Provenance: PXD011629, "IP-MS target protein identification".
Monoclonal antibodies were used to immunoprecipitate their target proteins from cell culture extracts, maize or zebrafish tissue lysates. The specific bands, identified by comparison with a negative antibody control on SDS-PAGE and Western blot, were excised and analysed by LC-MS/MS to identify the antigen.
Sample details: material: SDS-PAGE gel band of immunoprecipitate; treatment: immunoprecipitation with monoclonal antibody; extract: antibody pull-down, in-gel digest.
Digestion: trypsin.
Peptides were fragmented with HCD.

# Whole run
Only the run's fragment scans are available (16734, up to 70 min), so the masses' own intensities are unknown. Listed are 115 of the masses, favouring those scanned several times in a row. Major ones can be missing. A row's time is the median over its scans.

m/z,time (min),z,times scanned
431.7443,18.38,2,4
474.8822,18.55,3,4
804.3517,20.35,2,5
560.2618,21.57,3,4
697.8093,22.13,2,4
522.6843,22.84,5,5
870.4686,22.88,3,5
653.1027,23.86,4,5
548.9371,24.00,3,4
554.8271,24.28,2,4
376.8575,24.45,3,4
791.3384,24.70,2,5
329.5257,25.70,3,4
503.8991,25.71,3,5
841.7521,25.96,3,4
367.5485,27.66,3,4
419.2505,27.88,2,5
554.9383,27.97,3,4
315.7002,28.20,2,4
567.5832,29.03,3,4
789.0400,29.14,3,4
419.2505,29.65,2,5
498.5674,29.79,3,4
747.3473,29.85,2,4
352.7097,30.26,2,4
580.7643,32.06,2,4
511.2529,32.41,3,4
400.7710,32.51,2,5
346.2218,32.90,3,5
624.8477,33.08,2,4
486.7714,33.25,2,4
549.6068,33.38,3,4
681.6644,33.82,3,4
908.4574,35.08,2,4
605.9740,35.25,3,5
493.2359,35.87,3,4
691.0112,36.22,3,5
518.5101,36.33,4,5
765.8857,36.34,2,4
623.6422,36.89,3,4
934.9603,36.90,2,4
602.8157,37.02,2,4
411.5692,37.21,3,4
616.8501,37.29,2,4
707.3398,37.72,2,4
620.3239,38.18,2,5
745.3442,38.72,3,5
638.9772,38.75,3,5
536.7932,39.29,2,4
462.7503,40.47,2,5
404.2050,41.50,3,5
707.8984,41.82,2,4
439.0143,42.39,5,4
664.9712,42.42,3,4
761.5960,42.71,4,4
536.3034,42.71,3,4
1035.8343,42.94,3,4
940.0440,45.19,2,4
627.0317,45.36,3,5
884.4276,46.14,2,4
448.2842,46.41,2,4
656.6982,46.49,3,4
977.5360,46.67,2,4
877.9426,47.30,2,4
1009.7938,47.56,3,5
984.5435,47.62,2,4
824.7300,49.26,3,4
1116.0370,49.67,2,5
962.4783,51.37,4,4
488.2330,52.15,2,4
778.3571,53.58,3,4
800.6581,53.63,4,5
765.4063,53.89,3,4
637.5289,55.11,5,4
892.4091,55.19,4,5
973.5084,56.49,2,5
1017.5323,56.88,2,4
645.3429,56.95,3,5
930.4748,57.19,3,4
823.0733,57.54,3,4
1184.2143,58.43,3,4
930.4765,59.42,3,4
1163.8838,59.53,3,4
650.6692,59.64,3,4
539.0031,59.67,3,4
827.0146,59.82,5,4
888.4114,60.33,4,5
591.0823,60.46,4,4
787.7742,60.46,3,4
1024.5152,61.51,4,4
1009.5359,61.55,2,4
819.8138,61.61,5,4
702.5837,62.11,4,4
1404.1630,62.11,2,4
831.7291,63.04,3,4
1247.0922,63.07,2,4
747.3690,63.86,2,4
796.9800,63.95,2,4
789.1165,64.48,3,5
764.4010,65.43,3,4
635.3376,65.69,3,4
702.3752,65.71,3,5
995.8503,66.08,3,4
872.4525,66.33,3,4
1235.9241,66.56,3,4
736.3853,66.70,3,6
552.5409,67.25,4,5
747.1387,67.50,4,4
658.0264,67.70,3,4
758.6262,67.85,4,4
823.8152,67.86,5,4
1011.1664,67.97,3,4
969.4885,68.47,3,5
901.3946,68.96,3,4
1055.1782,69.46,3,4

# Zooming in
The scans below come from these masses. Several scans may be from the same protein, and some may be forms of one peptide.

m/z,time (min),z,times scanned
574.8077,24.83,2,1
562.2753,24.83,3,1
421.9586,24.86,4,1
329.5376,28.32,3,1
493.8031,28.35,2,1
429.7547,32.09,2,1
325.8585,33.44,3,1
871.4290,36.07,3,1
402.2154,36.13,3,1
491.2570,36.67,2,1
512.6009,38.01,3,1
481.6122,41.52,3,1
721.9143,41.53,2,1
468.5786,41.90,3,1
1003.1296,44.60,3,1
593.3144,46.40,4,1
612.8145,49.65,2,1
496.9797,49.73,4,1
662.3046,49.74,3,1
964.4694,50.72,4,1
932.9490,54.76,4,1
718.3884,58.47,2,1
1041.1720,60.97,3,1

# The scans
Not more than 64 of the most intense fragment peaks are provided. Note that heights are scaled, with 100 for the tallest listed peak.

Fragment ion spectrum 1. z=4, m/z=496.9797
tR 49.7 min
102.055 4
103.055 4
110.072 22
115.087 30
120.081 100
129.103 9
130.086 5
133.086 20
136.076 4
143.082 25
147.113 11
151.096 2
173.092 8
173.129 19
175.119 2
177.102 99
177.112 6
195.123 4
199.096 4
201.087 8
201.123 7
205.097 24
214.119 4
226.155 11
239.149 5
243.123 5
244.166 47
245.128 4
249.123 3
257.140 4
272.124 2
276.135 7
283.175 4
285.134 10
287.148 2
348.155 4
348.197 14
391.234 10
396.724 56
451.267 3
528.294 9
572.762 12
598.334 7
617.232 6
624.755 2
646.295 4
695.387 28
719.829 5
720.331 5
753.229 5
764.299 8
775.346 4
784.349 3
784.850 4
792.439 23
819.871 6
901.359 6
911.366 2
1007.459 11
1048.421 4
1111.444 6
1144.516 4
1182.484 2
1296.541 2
Assigned peaks: y1 147.11, y2 244.17, y3 391.23, y4 528.29, y8 1007.46, y9 1144.52, y9++ 572.76, y10++ 646.30, y11++ 719.83, y12++ 784.35, y13++ 819.87, b2 205.10, b3 276.14, y1-H2O 129.10, y1-NH3 130.09, y2-H2O 226.16, y12-H2O++ 775.35, a2 177.10, internal-AA-CO 115.09, internal-AA 143.08, internal-AE-CO 173.09, internal-AE 201.09, internal-AAA 214.12, internal-FP 245.13, internal-FH-CO 257.14, internal-AAE 272.12, internal-FH 285.13, internal-AEF 348.16, immonium E 102.06, immonium H 110.07, immonium F 120.08, immonium Y 136.08, y11++ isotope 720.33, y12++ isotope 784.85
Plausible peptides:
* GFAAAEFFHSNYDHFPK - firm
Probably mixed in: SLPPFIYR (2+, m/z 496.78): y1 175.12, b2 201.12, y3 451.27, y4 598.33, y5 695.39, y6 792.44

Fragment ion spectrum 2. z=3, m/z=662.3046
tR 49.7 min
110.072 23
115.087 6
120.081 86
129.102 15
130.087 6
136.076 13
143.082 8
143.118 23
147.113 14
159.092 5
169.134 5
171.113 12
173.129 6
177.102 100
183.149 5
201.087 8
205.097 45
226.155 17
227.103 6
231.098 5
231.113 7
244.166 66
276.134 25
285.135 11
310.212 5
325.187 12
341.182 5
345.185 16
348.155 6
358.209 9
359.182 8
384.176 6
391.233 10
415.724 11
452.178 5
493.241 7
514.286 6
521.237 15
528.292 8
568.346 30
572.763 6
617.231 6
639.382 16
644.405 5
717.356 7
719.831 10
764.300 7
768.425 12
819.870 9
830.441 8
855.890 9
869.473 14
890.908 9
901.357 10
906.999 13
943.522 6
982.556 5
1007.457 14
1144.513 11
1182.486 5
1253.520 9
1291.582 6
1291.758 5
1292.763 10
The same neutral mass as scan 1, in a different charge state and at about the same time. Recurring here: that scan's y2, y3, y4, y8, y9, y9++, y11++ and y13++.
Assigned peaks: y1 147.11, y2 244.17, y3 391.23, y4 528.29, y8 1007.46, y9 1144.51, y9++ 572.76, y10 1291.58, y11++ 719.83, y13++ 819.87, y15++ 890.91, b2 205.10, b3 276.13, y1-H2O 129.10, y1-NH3 130.09, y2-H2O 226.16, a2 177.10, internal-AA-CO 115.09, internal-AA 143.08, internal-AE 201.09, internal-FH 285.14, internal-AEF 348.16, immonium H 110.07, immonium F 120.08, immonium Y 136.08
Plausible peptides:
* GFAAAEFFHSNYDHFPK - firm

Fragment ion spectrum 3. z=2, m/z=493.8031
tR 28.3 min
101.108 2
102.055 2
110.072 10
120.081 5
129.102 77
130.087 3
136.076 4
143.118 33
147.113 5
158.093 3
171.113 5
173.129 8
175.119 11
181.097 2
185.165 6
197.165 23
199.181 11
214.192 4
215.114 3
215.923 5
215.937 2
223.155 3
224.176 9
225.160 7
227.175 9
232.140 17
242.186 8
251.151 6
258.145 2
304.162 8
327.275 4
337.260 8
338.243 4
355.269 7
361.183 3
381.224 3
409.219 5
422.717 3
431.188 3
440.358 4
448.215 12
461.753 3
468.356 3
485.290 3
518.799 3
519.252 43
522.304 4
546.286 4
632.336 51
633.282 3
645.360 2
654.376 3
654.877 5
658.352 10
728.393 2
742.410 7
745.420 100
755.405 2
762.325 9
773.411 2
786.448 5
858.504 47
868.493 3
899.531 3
Assigned peaks: y1 175.12, y2 232.14, y3 361.18, y4 448.22, y5 519.25, y6 632.34, y7 745.42, y8 858.50, b2 242.19, b3 355.27, b4 468.36, y1-NH3 158.09, y2-NH3 215.11, y4-NH3 431.19, y7-NH3 728.39, b2-H2O 224.18, b2-NH3 225.16, b3-H2O 337.26, b3-NH3 338.24, a1 101.11, a2 214.19, a3 327.28, a4 440.36, p-NH3++ 485.29, internal-LL-CO 199.18, internal-LL 227.18, immonium E 102.06
Plausible peptides:
* KLLLASEGR - firm

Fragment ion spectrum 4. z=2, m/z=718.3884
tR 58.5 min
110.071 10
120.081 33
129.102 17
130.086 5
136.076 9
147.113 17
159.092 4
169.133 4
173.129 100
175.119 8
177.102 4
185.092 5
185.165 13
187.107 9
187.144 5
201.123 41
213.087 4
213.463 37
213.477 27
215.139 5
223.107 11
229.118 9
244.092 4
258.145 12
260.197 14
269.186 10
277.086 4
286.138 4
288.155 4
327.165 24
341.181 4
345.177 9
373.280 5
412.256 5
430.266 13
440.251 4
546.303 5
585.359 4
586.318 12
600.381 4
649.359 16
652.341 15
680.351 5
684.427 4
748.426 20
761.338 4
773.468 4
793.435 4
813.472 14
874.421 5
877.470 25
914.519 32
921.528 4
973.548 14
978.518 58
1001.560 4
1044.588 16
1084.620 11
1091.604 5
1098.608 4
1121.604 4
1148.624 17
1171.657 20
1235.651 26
Assigned peaks: y1 147.11, y2 260.20, y3 373.28, y5 649.36, y6 748.43, y7 877.47, y8 978.52, y9 1091.60, y9++ 546.30, y10 1148.62, y11 1235.65, b2 201.12, b3 288.16, b4 345.18, y1-H2O 129.10, y1-NH3 130.09, y5-CH4SO 585.36, y6-CH4SO 684.43, y7-CH4SO 813.47, y8-CH4SO 914.52, y10-CH4SO 1084.62, y11-CH4SO 1171.66, b4-H2O 327.17, b5-H2O 440.25, a2 173.13, internal-LT-CO 187.14, internal-LT 215.14, internal-EV 229.12, internal-LSG 258.15, internal-M[Oxidation]E 277.09
Plausible peptides:
* SLSGLTEVM[Oxidation]EILK - firm

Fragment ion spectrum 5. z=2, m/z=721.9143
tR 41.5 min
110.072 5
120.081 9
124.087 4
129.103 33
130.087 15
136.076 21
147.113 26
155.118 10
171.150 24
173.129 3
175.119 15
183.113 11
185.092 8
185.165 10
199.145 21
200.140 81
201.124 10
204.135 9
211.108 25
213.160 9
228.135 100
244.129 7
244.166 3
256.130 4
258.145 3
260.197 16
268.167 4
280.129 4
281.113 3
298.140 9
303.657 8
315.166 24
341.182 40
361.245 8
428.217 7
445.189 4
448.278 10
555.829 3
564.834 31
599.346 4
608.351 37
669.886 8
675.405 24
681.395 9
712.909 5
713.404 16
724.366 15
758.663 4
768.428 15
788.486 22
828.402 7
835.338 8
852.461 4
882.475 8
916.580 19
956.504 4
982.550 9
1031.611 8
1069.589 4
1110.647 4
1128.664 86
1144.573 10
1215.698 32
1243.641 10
Assigned peaks: y1 147.11, y2 260.20, y3 361.25, y4 448.28, y6 675.41, y7 788.49, y8 916.58, y9 1031.61, y10 1128.66, y10++ 564.83, y11 1215.70, y11++ 608.35, b2 228.14, b3 315.17, b7 768.43, b8 882.48, y1-H2O 129.10, y1-NH3 130.09, y10-H2O 1110.65, y10-H2O++ 555.83, y11-H2O++ 599.35, b2-NH3 211.11, b3-NH3 298.14, a2 200.14, p-H2O++ 712.91, p-NH3++ 713.40, internal-LS-CO 173.13, internal-LS-H2O 183.11, internal-SP 185.09, internal-LS 201.12, internal-DK 244.13, internal-PDK 341.18, internal-SPDK 428.22, internal-PDKINL 681.40
Plausible peptides:
* NLSPDKINLSTLK - firm

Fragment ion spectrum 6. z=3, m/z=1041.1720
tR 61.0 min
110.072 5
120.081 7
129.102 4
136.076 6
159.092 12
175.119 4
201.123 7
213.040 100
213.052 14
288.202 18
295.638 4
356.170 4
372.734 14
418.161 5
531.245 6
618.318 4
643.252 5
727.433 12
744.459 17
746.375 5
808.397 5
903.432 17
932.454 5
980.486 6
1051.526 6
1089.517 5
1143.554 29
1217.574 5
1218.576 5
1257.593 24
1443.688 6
Assigned peaks: y1 175.12, y2 288.20, y5 618.32, y6 746.38, y7 932.45, y9 1143.55, y10 1257.59, y12 1443.69, b3 356.17, b8 903.43, b9 1089.52, b10 1217.57, immonium H 110.07, immonium F 120.08, immonium Y 136.08, immonium W 159.09, b10 isotope 1218.58
Plausible peptides:
* AFHASFELWQLQGYSVNPNWQQSDLR - good

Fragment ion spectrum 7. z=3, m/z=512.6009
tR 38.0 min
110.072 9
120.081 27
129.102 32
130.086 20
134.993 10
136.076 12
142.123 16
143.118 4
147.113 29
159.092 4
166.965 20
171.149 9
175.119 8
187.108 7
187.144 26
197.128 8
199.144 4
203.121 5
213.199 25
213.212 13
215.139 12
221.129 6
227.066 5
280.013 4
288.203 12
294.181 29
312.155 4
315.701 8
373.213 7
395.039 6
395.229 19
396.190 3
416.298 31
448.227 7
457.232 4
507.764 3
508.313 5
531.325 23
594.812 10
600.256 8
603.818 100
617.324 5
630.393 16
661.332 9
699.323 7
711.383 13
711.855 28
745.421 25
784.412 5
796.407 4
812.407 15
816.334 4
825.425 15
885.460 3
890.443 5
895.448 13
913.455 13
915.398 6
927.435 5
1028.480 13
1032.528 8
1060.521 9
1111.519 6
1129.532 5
Assigned peaks: y1 147.11, y2 294.18, y3 395.23, y4 508.31, y10++ 603.82, y11++ 661.33, y12++ 711.86, b2 215.14, b9 1028.48, y1-H2O 129.10, y1-NH3 130.09, y10-H2O++ 594.81, b2-H2O 197.13, b3-H2O 312.16, a2 187.14, internal-PC[Carbamidomethyl]RGE 600.26, internal-PC[Carbamidomethyl]RGEV 699.32, immonium F 120.08
Plausible peptides:
* ITDPC[Carbamidomethyl]RGEVLTFK - firm

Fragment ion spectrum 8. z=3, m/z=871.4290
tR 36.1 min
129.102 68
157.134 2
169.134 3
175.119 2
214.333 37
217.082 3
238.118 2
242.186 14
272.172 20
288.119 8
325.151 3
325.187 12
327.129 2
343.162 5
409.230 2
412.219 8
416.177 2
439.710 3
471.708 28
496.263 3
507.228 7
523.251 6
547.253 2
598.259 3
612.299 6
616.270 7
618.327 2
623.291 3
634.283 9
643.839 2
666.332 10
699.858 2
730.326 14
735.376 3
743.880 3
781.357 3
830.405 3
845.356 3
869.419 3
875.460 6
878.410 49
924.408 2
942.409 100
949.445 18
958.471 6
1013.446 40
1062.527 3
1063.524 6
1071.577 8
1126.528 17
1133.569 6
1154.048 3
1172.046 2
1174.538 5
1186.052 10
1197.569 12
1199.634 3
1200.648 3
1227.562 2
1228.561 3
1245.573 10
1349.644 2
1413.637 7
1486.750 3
Assigned peaks: y1 175.12, y2 272.17, y3 409.23, y4 496.26, y6 730.33, y7 845.36, y8 942.41, y8++ 471.71, y9 1013.45, y9++ 507.23, y10 1126.53, y11 1197.57, y13 1413.64, y16++ 869.42, y23++ 1186.05, b2 242.19, b9 875.46, b11 1071.58, b12 1199.63, b13++ 643.84, b15 1486.75, b15++ 743.88, y6-CH4SO 666.33, y7-CH4SO 781.36, y8-CH4SO 878.41, y8-CH4SO++ 439.71, y9-CH4SO 949.45, y10-CH4SO 1062.53, y11-CH4SO 1133.57, y13-CH4SO 1349.64, y23-CH4SO++ 1154.05, internal-SE 217.08, internal-SEA 288.12, internal-PVQ 325.19, internal-PSAS 343.16, internal-SPVQ 412.22, internal-QSEA 416.18, internal-PSASFG 547.25, internal-PVQSEA 612.30
Plausible peptides:
* LKPSASFGSPVQSEALAPDSM[Oxidation]SHPR - firm

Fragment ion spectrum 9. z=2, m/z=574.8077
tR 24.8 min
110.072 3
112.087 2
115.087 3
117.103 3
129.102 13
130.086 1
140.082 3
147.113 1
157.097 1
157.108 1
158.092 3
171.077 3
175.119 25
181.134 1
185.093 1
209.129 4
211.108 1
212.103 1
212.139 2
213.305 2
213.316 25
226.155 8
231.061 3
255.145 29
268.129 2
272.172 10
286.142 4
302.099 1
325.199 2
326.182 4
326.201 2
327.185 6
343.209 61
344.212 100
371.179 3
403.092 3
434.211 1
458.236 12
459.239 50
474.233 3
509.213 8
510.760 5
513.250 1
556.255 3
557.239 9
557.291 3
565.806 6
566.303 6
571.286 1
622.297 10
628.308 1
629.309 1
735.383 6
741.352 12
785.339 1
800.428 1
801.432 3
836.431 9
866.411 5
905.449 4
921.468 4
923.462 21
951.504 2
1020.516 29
Assigned peaks: y1 175.12, y4 509.21, y5 622.30, y6 735.38, y7 836.43, y8 923.46, y9 1020.52, y9++ 510.76, b2 226.16, y1-H2O 157.11, y1-NH3 158.09, y8-H2O 905.45, b2-NH3 209.13, p-H2O++ 565.81, internal-PST-H2O 268.13, internal-PST 286.14, immonium R-NH3 112.09, p-H2O++ isotope 566.30
Plausible peptides:
* KPSTLLSC[Carbamidomethyl]SR - firm

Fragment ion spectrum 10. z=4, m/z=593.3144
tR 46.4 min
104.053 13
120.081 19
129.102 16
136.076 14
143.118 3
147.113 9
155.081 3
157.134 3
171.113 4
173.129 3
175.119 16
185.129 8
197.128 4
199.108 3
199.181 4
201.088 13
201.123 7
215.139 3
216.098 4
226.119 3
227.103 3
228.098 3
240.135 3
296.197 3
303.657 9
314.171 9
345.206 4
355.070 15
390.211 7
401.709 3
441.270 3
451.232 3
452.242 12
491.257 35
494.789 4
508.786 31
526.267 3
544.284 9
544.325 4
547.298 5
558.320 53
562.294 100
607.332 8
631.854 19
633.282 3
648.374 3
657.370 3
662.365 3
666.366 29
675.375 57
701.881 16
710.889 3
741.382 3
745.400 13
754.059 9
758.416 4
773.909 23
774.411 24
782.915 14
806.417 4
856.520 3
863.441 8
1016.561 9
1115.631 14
Assigned peaks: y1 175.12, y3 390.21, y4 491.26, y5 562.29, y6 675.38, y7 806.42, y8 863.44, b2 201.09, b3 314.17, b4 451.23, b4++ 226.12, b5 607.33, b8++ 452.24, b9 1016.56, b9++ 508.79, b10 1115.63, b10++ 558.32, b11++ 631.85, b13++ 710.89, b15++ 782.92, y5-H2O 544.28, y6-H2O 657.37, b12-H2O++ 666.37, b13-H2O++ 701.88, b14-H2O++ 745.40, b15-H2O++ 773.91, internal-AL-CO 157.13, internal-AL 185.13, internal-TN 216.10, immonium M 104.05, immonium F 120.08, b15-H2O++ isotope 774.41
Plausible peptides:
* AELHRPQALVFSASGMIATNTR - firm

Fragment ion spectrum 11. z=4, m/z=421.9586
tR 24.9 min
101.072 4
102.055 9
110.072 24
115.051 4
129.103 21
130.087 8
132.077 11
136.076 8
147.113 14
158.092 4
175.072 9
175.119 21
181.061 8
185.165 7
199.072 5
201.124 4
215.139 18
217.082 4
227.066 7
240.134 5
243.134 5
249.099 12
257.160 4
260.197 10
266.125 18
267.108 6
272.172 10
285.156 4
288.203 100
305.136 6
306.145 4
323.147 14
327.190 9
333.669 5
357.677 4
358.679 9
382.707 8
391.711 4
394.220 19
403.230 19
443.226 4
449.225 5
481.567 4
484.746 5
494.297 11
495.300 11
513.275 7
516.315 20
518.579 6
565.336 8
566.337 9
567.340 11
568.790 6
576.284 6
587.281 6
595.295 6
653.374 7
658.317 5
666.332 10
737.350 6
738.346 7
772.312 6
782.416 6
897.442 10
Assigned peaks: y1 175.12, y2 288.20, y3 403.23, y4 516.32, y5 653.37, y5++ 327.19, y6 782.42, y6++ 391.71, y7 897.44, y7++ 449.23, y8++ 513.28, y11+++ 443.23, y12+++ 481.57, b2 243.13, y1-NH3 158.09, y6-H2O++ 382.71, y9-NH3++ 568.79, a2 215.14, internal-SS 175.07, internal-EH-H2O 249.10, internal-QK 257.16, internal-EH 267.11, immonium Q 101.07, immonium E 102.06, immonium H 110.07
Plausible peptides:
* LEDSSQKDEHLDIR - firm

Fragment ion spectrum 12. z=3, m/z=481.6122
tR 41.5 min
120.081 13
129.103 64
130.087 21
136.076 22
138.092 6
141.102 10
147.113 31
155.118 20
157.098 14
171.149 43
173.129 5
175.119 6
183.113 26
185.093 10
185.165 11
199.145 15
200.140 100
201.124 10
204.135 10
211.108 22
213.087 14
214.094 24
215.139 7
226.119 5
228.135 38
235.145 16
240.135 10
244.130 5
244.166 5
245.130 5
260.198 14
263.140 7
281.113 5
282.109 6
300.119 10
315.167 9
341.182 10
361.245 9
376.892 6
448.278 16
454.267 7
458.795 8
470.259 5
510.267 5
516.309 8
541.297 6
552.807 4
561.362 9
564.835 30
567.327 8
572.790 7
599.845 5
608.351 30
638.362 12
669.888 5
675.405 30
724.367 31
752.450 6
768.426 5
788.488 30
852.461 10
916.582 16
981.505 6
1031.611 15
The same neutral mass as scan 5, in a different charge state and at about the same time. Recurring here: that scan's y3, y4, y6, y7, y8, y9, y10++ and y11++.
Assigned peaks: y1 147.11, y2 260.20, y3 361.25, y4 448.28, y5 561.36, y6 675.41, y7 788.49, y8 916.58, y8++ 458.80, y9 1031.61, y9++ 516.31, y10++ 564.84, y10+++ 376.89, y11++ 608.35, b2 228.14, b3 315.17, b7 768.43, y1-H2O 129.10, y1-NH3 130.09, b2-NH3 211.11, a2 200.14, internal-SP-CO 157.10, internal-LS-CO 173.13, internal-LS-H2O 183.11, internal-SP 185.09, internal-LS 201.12, internal-PD 213.09, internal-TL 215.14, internal-DK 244.13, internal-SPD-H2O 282.11, internal-SPD 300.12, internal-PDK 341.18, internal-PDKI 454.27
Plausible peptides:
* NLSPDKINLSTLK - firm

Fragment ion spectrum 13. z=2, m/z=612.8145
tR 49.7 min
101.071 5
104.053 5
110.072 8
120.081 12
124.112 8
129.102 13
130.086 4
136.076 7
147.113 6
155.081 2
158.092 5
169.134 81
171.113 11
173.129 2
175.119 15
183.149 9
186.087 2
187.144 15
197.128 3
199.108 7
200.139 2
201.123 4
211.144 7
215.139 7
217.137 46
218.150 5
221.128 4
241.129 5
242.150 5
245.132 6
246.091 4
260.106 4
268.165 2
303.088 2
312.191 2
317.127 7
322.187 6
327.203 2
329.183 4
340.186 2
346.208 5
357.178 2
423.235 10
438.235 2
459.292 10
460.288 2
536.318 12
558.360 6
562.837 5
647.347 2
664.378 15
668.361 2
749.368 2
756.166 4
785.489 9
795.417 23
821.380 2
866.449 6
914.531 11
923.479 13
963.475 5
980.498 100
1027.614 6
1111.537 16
Assigned peaks: y1 175.12, y2 322.19, y3 423.24, y4 536.32, y5 664.38, y6 795.42, y7 866.45, y8 923.48, y9 980.50, y10 1111.54, b2 245.13, y1-NH3 158.09, y5-NH3 647.35, y9-NH3 963.48, a2 217.14, internal-GGA 186.09, internal-LT-CO 187.14, internal-LT-H2O 197.13, internal-LT 215.14, internal-QL 242.15, internal-MGG 246.09, internal-MQ 260.11, internal-MGGA 317.13, immonium Q 101.07, immonium M 104.05, immonium F 120.08
Plausible peptides:
* LMGGAMQLTFR - firm

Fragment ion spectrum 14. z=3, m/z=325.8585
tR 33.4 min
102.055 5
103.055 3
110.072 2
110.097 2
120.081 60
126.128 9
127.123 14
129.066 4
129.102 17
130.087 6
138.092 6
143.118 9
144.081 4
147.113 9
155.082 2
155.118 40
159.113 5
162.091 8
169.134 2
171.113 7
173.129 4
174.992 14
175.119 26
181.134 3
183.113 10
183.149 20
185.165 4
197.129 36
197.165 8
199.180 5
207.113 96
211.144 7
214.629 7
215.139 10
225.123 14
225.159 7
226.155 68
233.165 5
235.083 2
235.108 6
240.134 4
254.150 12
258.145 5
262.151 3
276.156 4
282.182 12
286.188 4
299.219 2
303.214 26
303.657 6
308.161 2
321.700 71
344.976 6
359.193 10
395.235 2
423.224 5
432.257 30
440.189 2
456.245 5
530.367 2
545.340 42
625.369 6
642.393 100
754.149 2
Assigned peaks: y1 175.12, y2 303.21, y3 432.26, y4 545.34, y5 642.39, y5++ 321.70, y6++ 395.24, y2-NH3 286.19, y5-NH3 625.37, a2 159.11, immonium E 102.06, immonium F 120.08
Plausible peptides:
* VSFPLEKR - firm

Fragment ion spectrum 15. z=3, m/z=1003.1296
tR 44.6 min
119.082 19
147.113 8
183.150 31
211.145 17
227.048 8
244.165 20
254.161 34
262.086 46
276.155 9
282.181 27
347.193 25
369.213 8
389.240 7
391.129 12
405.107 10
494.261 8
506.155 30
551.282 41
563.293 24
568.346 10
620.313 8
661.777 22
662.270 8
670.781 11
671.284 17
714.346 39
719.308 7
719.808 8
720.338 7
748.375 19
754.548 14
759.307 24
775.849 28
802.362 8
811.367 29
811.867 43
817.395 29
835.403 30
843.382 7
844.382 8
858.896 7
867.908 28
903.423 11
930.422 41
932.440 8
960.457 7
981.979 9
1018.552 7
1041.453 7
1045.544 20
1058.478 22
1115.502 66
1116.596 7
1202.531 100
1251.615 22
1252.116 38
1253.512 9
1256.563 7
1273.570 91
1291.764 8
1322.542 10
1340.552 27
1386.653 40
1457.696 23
Assigned peaks: y1 147.11, y2 276.16, y3 347.19, y4 494.26, y5 551.28, y6 714.35, y7 843.38, y8 930.42, y9 1058.48, y10 1115.50, y11 1202.53, y12 1273.57, y13 1386.65, y14 1457.70, y24++ 1251.62, b2 262.09, b3 391.13, b4 506.16, b6 759.31, b11 1253.51, b12 1340.55, b12++ 670.78, b13++ 719.31, b14++ 775.85, b15++ 811.37, b16++ 867.91, b17++ 903.42, y9-NH3 1041.45, y14-H2O++ 720.34, b12-H2O 1322.54, b12-H2O++ 661.78, b12-NH3++ 662.27, b15-H2O++ 802.36, b16-H2O++ 858.90, internal-PI-CO 183.15, internal-PI 211.15, internal-PR 254.16, internal-PIA 282.18, internal-SPIA 369.21, internal-C[Carbamidomethyl]ED 405.11, internal-PRPPN[Deamidated] 563.29, internal-PRPPN[Deamidated]G 620.31, b12++ isotope 671.28, b13++ isotope 719.81, b15++ isotope 811.87, y24++ isotope 1252.12
Plausible peptides:
* TC[Carbamidomethyl]EDPRPPN[Deamidated]GQSPIALASGQSEYGFAEK - good

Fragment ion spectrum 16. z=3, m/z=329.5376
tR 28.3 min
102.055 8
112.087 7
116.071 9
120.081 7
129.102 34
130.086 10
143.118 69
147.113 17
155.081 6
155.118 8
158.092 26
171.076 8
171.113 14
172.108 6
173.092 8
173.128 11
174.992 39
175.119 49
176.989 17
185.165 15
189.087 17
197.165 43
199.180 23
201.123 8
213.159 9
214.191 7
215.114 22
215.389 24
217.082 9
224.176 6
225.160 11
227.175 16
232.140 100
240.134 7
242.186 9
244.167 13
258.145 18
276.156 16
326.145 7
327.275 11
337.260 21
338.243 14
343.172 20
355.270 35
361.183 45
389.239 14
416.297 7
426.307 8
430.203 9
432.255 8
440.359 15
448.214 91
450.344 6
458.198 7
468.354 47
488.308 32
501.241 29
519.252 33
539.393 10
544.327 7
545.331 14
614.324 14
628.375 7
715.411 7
Same neutral mass as scan 3, in a different charge state and at about the same time. Shared peaks include scan 3's b2, b3, b4, y1, y2, y3, y4 and y5.
Assigned peaks: y1 175.12, y2 232.14, y3 361.18, y4 448.21, y5 519.25, b2 242.19, b3 355.27, b4 468.35, b5 539.39, y1-NH3 158.09, y2-NH3 215.11, y3-H2O 343.17, y4-H2O 430.20, y5-H2O 501.24, y6-H2O 614.32, b2-H2O 224.18, b2-NH3 225.16, b3-H2O 337.26, b3-NH3 338.24, b4-H2O 450.34, a2 214.19, a3 327.28, a4 440.36, internal-SE-CO 189.09, internal-LL-CO 199.18, internal-SE 217.08, internal-LL 227.18, immonium E 102.06, immonium R-NH3 112.09
Plausible peptides:
* KLLLASEGR - firm

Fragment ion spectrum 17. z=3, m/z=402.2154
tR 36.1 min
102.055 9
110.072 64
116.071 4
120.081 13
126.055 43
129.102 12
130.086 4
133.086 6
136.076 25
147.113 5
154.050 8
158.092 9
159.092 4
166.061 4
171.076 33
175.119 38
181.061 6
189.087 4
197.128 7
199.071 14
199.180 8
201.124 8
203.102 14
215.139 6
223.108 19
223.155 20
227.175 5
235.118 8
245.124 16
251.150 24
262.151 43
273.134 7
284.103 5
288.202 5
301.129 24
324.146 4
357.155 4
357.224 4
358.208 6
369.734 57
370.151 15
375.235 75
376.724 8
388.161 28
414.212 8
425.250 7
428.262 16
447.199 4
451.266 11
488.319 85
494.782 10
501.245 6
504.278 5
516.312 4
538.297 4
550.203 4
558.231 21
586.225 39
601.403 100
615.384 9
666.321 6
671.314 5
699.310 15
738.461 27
Assigned peaks: y1 175.12, y2 262.15, y3 375.24, y4 488.32, y5 601.40, y6 738.46, y6++ 369.73, y7++ 451.27, y8++ 494.78, y9++ 538.30, y1-NH3 158.09, y2-NH3 245.12, y3-H2O 357.22, y3-NH3 358.21, b2-H2O 199.07, b5-H2O 586.23, b6-H2O 699.31, a1 102.06, a2 189.09, internal-LL-CO 199.18, internal-IS 201.12, internal-HL-CO 223.16, internal-LL 227.18, internal-HL 251.15, internal-YH-CO 273.13, internal-YH 301.13, internal-SYH-H2O 370.15, internal-SYH 388.16, internal-YHL 414.21, internal-SYHL 501.25, immonium H 110.07, immonium Y 136.08
Plausible peptides:
* ESSYHLLISR - firm

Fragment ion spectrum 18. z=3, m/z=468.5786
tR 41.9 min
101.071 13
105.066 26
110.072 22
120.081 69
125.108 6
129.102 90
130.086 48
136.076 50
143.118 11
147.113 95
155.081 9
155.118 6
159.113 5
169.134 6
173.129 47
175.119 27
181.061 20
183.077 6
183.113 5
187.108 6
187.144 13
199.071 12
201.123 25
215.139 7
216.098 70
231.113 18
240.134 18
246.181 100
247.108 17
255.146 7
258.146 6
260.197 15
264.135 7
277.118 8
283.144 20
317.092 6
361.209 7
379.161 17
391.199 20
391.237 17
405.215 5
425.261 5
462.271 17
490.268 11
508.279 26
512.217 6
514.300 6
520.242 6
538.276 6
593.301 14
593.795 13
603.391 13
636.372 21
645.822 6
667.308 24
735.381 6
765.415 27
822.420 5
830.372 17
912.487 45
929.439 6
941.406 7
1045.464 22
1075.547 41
Assigned peaks: y1 147.11, y2 246.18, y3 361.21, y4 508.28, y5 636.37, y6 765.42, y7 912.49, y8 1075.55, y8++ 538.28, y10++ 645.82, b2 201.12, y1-H2O 129.10, y1-NH3 130.09, y4-H2O 490.27, y9-H2O++ 593.30, y9-NH3++ 593.80, b2-H2O 183.11, a2 173.13, internal-SQ 216.10, internal-EK-H2O 240.13, internal-EK 258.15, internal-FE 277.12, internal-SQY 379.16, internal-KFD 391.20, internal-FEK 405.22, internal-EKFD 520.24, immonium Q 101.07, immonium F 120.08, immonium Y 136.08
Plausible peptides:
* LSQYFEKFDVK - firm

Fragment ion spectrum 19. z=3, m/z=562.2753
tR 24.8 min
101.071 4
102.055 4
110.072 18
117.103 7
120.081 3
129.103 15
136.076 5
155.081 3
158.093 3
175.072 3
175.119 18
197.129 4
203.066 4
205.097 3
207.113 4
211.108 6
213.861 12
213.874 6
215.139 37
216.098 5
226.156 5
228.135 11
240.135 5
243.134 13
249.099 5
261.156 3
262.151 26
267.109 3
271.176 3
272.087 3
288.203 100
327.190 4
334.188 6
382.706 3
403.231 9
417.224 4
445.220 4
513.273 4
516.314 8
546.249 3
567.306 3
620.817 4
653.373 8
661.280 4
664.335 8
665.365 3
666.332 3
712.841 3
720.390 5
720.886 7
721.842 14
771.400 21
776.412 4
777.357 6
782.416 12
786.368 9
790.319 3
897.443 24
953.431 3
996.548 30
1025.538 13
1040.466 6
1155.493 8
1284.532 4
The same neutral mass as scan 11, at another charge and at about the same time. The peaks in common include scan 11's y2, y3, y4, y5, y5++, y6, y7 and y8++.
Assigned peaks: y1 175.12, y2 288.20, y3 403.23, y4 516.31, y5 653.37, y5++ 327.19, y6 782.42, y7 897.44, y8 1025.54, y8++ 513.27, y10++ 620.82, y11++ 664.34, y12++ 721.84, y13++ 786.37, b2 243.13, y1-NH3 158.09, y2-NH3 271.18, y6-H2O++ 382.71, y12-H2O++ 712.84, y13-H2O++ 777.36, a2 215.14, internal-SS 175.07, internal-DS 203.07, internal-SQ 216.10, internal-EH-H2O 249.10, internal-EH 267.11, immonium Q 101.07, immonium E 102.06, immonium H 110.07
Plausible peptides:
* LEDSSQKDEHLDIR - firm

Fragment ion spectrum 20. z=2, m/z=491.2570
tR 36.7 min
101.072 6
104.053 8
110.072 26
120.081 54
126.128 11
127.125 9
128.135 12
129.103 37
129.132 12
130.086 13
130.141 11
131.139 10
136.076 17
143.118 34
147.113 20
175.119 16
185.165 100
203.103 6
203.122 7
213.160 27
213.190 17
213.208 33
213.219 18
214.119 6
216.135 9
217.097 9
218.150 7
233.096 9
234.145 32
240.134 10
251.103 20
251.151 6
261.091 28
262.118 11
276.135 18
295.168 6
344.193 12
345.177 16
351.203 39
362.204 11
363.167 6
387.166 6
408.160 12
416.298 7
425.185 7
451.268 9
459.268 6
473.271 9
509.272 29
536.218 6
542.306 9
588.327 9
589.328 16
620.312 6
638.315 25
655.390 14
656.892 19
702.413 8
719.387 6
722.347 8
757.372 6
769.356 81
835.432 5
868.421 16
Assigned peaks: y1 147.11, y2 234.15, y3 362.20, y4 509.27, y5 638.32, y6 769.36, y7 868.42, b2 213.16, b5 620.31, y1-H2O 129.10, y1-NH3 130.09, y2-H2O 216.14, y3-H2O 344.19, y3-NH3 345.18, a2 185.17, internal-ME-CO 233.10, internal-ME 261.09, internal-FQ 276.14, internal-FQS 363.17, internal-MEF 408.16, internal-MEFQ 536.22, immonium Q 101.07, immonium M 104.05, immonium F 120.08
Plausible peptides:
* LVMEFQSK - firm

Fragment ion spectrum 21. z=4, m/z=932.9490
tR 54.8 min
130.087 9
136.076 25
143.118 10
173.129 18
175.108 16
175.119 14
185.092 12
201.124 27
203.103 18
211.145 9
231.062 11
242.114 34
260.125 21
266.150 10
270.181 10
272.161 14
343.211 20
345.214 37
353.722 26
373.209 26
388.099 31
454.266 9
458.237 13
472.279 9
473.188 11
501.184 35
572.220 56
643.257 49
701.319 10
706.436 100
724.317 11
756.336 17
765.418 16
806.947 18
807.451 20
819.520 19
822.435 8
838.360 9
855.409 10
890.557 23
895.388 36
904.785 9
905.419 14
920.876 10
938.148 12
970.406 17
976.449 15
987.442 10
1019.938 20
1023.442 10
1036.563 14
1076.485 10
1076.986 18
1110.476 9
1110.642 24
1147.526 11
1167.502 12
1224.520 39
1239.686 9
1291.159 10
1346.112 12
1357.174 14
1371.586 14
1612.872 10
Assigned peaks: y1 175.12, y7 724.32, y8 838.36, y9 895.39, y10 1023.44, y11 1110.48, y12 1167.50, y13 1224.52, y14 1371.59, y27++ 1346.11, b2 201.12, b3 272.16, b8 822.44, b10 1036.56, y21-H2O++ 1076.99, a2 173.13, internal-PPA 266.15
Plausible peptides:
* SLAPEPVQITPPAPSAQQSWAQAFGGSQGNSNSSSSR via the M+2 peak - good

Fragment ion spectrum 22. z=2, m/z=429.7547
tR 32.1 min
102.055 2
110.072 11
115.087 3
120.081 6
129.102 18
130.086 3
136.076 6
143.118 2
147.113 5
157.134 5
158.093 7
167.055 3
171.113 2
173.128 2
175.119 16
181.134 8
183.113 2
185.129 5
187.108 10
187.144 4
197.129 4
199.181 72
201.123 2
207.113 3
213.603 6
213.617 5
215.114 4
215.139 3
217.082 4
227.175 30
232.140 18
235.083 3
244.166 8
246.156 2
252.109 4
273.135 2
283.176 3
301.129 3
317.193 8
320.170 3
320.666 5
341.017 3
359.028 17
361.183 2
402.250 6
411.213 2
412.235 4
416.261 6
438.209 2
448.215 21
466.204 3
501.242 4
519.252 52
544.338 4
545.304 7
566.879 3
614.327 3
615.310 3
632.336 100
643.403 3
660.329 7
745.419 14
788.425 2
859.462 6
Compared with scan 16, this peptide measures about 128.10 Da lighter. Recurring here: that scan's y1, y2, y3, y4 and y5. Moved by the same mass: that scan's b3 to 227.18 (b2 here).
Assigned peaks: y1 175.12, y2 232.14, y3 361.18, y4 448.22, y5 519.25, y6 632.34, y7 745.42, b2 227.18, y1-NH3 158.09, y2-NH3 215.11, y5-H2O 501.24, y6-H2O 614.33, y6-NH3 615.31, a2 199.18, internal-LA-CO 157.13, internal-LA 185.13, internal-SE 217.08, immonium E 102.06
Plausible peptides:
* LLLASEGR - firm
Probably mixed in: LIDVNHYAKDEVAAR (4+, m/z 429.23): y2 246.16, y3 317.19, y4 416.26, y5 545.30, y6 660.33, y7 788.43, y8 859.46

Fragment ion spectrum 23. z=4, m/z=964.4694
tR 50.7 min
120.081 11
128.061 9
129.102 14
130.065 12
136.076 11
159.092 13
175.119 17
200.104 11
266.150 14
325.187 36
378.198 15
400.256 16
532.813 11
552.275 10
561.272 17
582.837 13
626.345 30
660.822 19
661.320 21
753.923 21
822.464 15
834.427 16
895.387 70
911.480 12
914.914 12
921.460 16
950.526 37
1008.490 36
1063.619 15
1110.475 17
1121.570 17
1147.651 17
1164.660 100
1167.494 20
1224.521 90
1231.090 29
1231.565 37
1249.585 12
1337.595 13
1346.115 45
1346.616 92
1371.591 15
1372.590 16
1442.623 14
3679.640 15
Assigned peaks: y1 175.12, y9 895.39, y11 1110.48, y12 1167.49, y13 1224.52, y14 1371.59, y15 1442.62, y27++ 1346.12, b4 400.26, b6 626.35, b8 822.46, b9 950.53, b10 1063.62, b11 1164.66, b11++ 582.84, y27-NH3++ 1337.60, b11-NH3 1147.65, internal-AQ 200.10, internal-PPA 266.15, internal-PVQ 325.19, internal-PAPSAQ 552.28, immonium F 120.08, immonium W 159.09, y27++ isotope 1346.62, y14 isotope 1372.59
Plausible peptides:
* KSLAPEPVQITPPAPSAQQSWAQAFGGSQGNSNSSSSR - good

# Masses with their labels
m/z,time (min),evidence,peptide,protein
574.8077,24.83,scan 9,KPSTLLSC[Carbamidomethyl]SR,BLTP3A
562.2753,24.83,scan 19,LEDSSQKDEHLDIR,BLTP3A
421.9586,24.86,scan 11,LEDSSQKDEHLDIR,BLTP3A
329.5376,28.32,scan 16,KLLLASEGR,BLTP3A
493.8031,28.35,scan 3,KLLLASEGR,BLTP3A
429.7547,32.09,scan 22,LLLASEGR,BLTP3A
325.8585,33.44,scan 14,VSFPLEKR,BLTP3A
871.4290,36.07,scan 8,LKPSASFGSPVQSEALAPDSM[Oxidation]SHPR,BLTP3A
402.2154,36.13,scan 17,ESSYHLLISR,BLTP3A
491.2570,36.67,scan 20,LVMEFQSK,BLTP3A
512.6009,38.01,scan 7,ITDPC[Carbamidomethyl]RGEVLTFK,BLTP3A
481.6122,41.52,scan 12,NLSPDKINLSTLK,BLTP3A (or a close relative)
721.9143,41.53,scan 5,NLSPDKINLSTLK,BLTP3A (or a close relative)
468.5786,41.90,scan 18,LSQYFEKFDVK,BLTP3A
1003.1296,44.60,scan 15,TC[Carbamidomethyl]EDPRPPN[Deamidated]GQSPIALASGQSEYGFAEK,BLTP3A
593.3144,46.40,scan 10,AELHRPQALVFSASGMIATNTR,BLTP3A
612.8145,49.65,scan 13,LMGGAMQLTFR,BLTP3A
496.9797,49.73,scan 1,GFAAAEFFHSNYDHFPK,BLTP3A
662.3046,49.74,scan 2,GFAAAEFFHSNYDHFPK,BLTP3A
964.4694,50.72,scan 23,KSLAPEPVQITPPAPSAQQSWAQAFGGSQGNSNSSSSR,BLTP3A
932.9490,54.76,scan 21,SLAPEPVQITPPAPSAQQSWAQAFGGSQGNSNSSSSR via the M+2 peak,BLTP3A
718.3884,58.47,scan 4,SLSGLTEVM[Oxidation]EILK,BLTP3A
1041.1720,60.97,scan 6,AFHASFELWQLQGYSVNPNWQQSDLR,BLTP3A

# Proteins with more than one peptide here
- Scans 1, 2, 3, 4, 5, 6, 7, 8, 9, 10, 11, 12, 13, 14, 15, 16, 17, 18, 19, 20, 21, 22 and 23: 19 peptides of Bridge-like lipid transfer protein family member 3A (BLTP3A, Q6BDS2, Homo sapiens). These scans cover residues 19-31, 93-120, 140-165, 169-181, 272-330, 351-361, 397-404, 487-496, 569-582, 590-597, 600-621, 637-653, 741-774 and 783-795 of its 1440 residues. 1 of the peptides could also come from a close relative.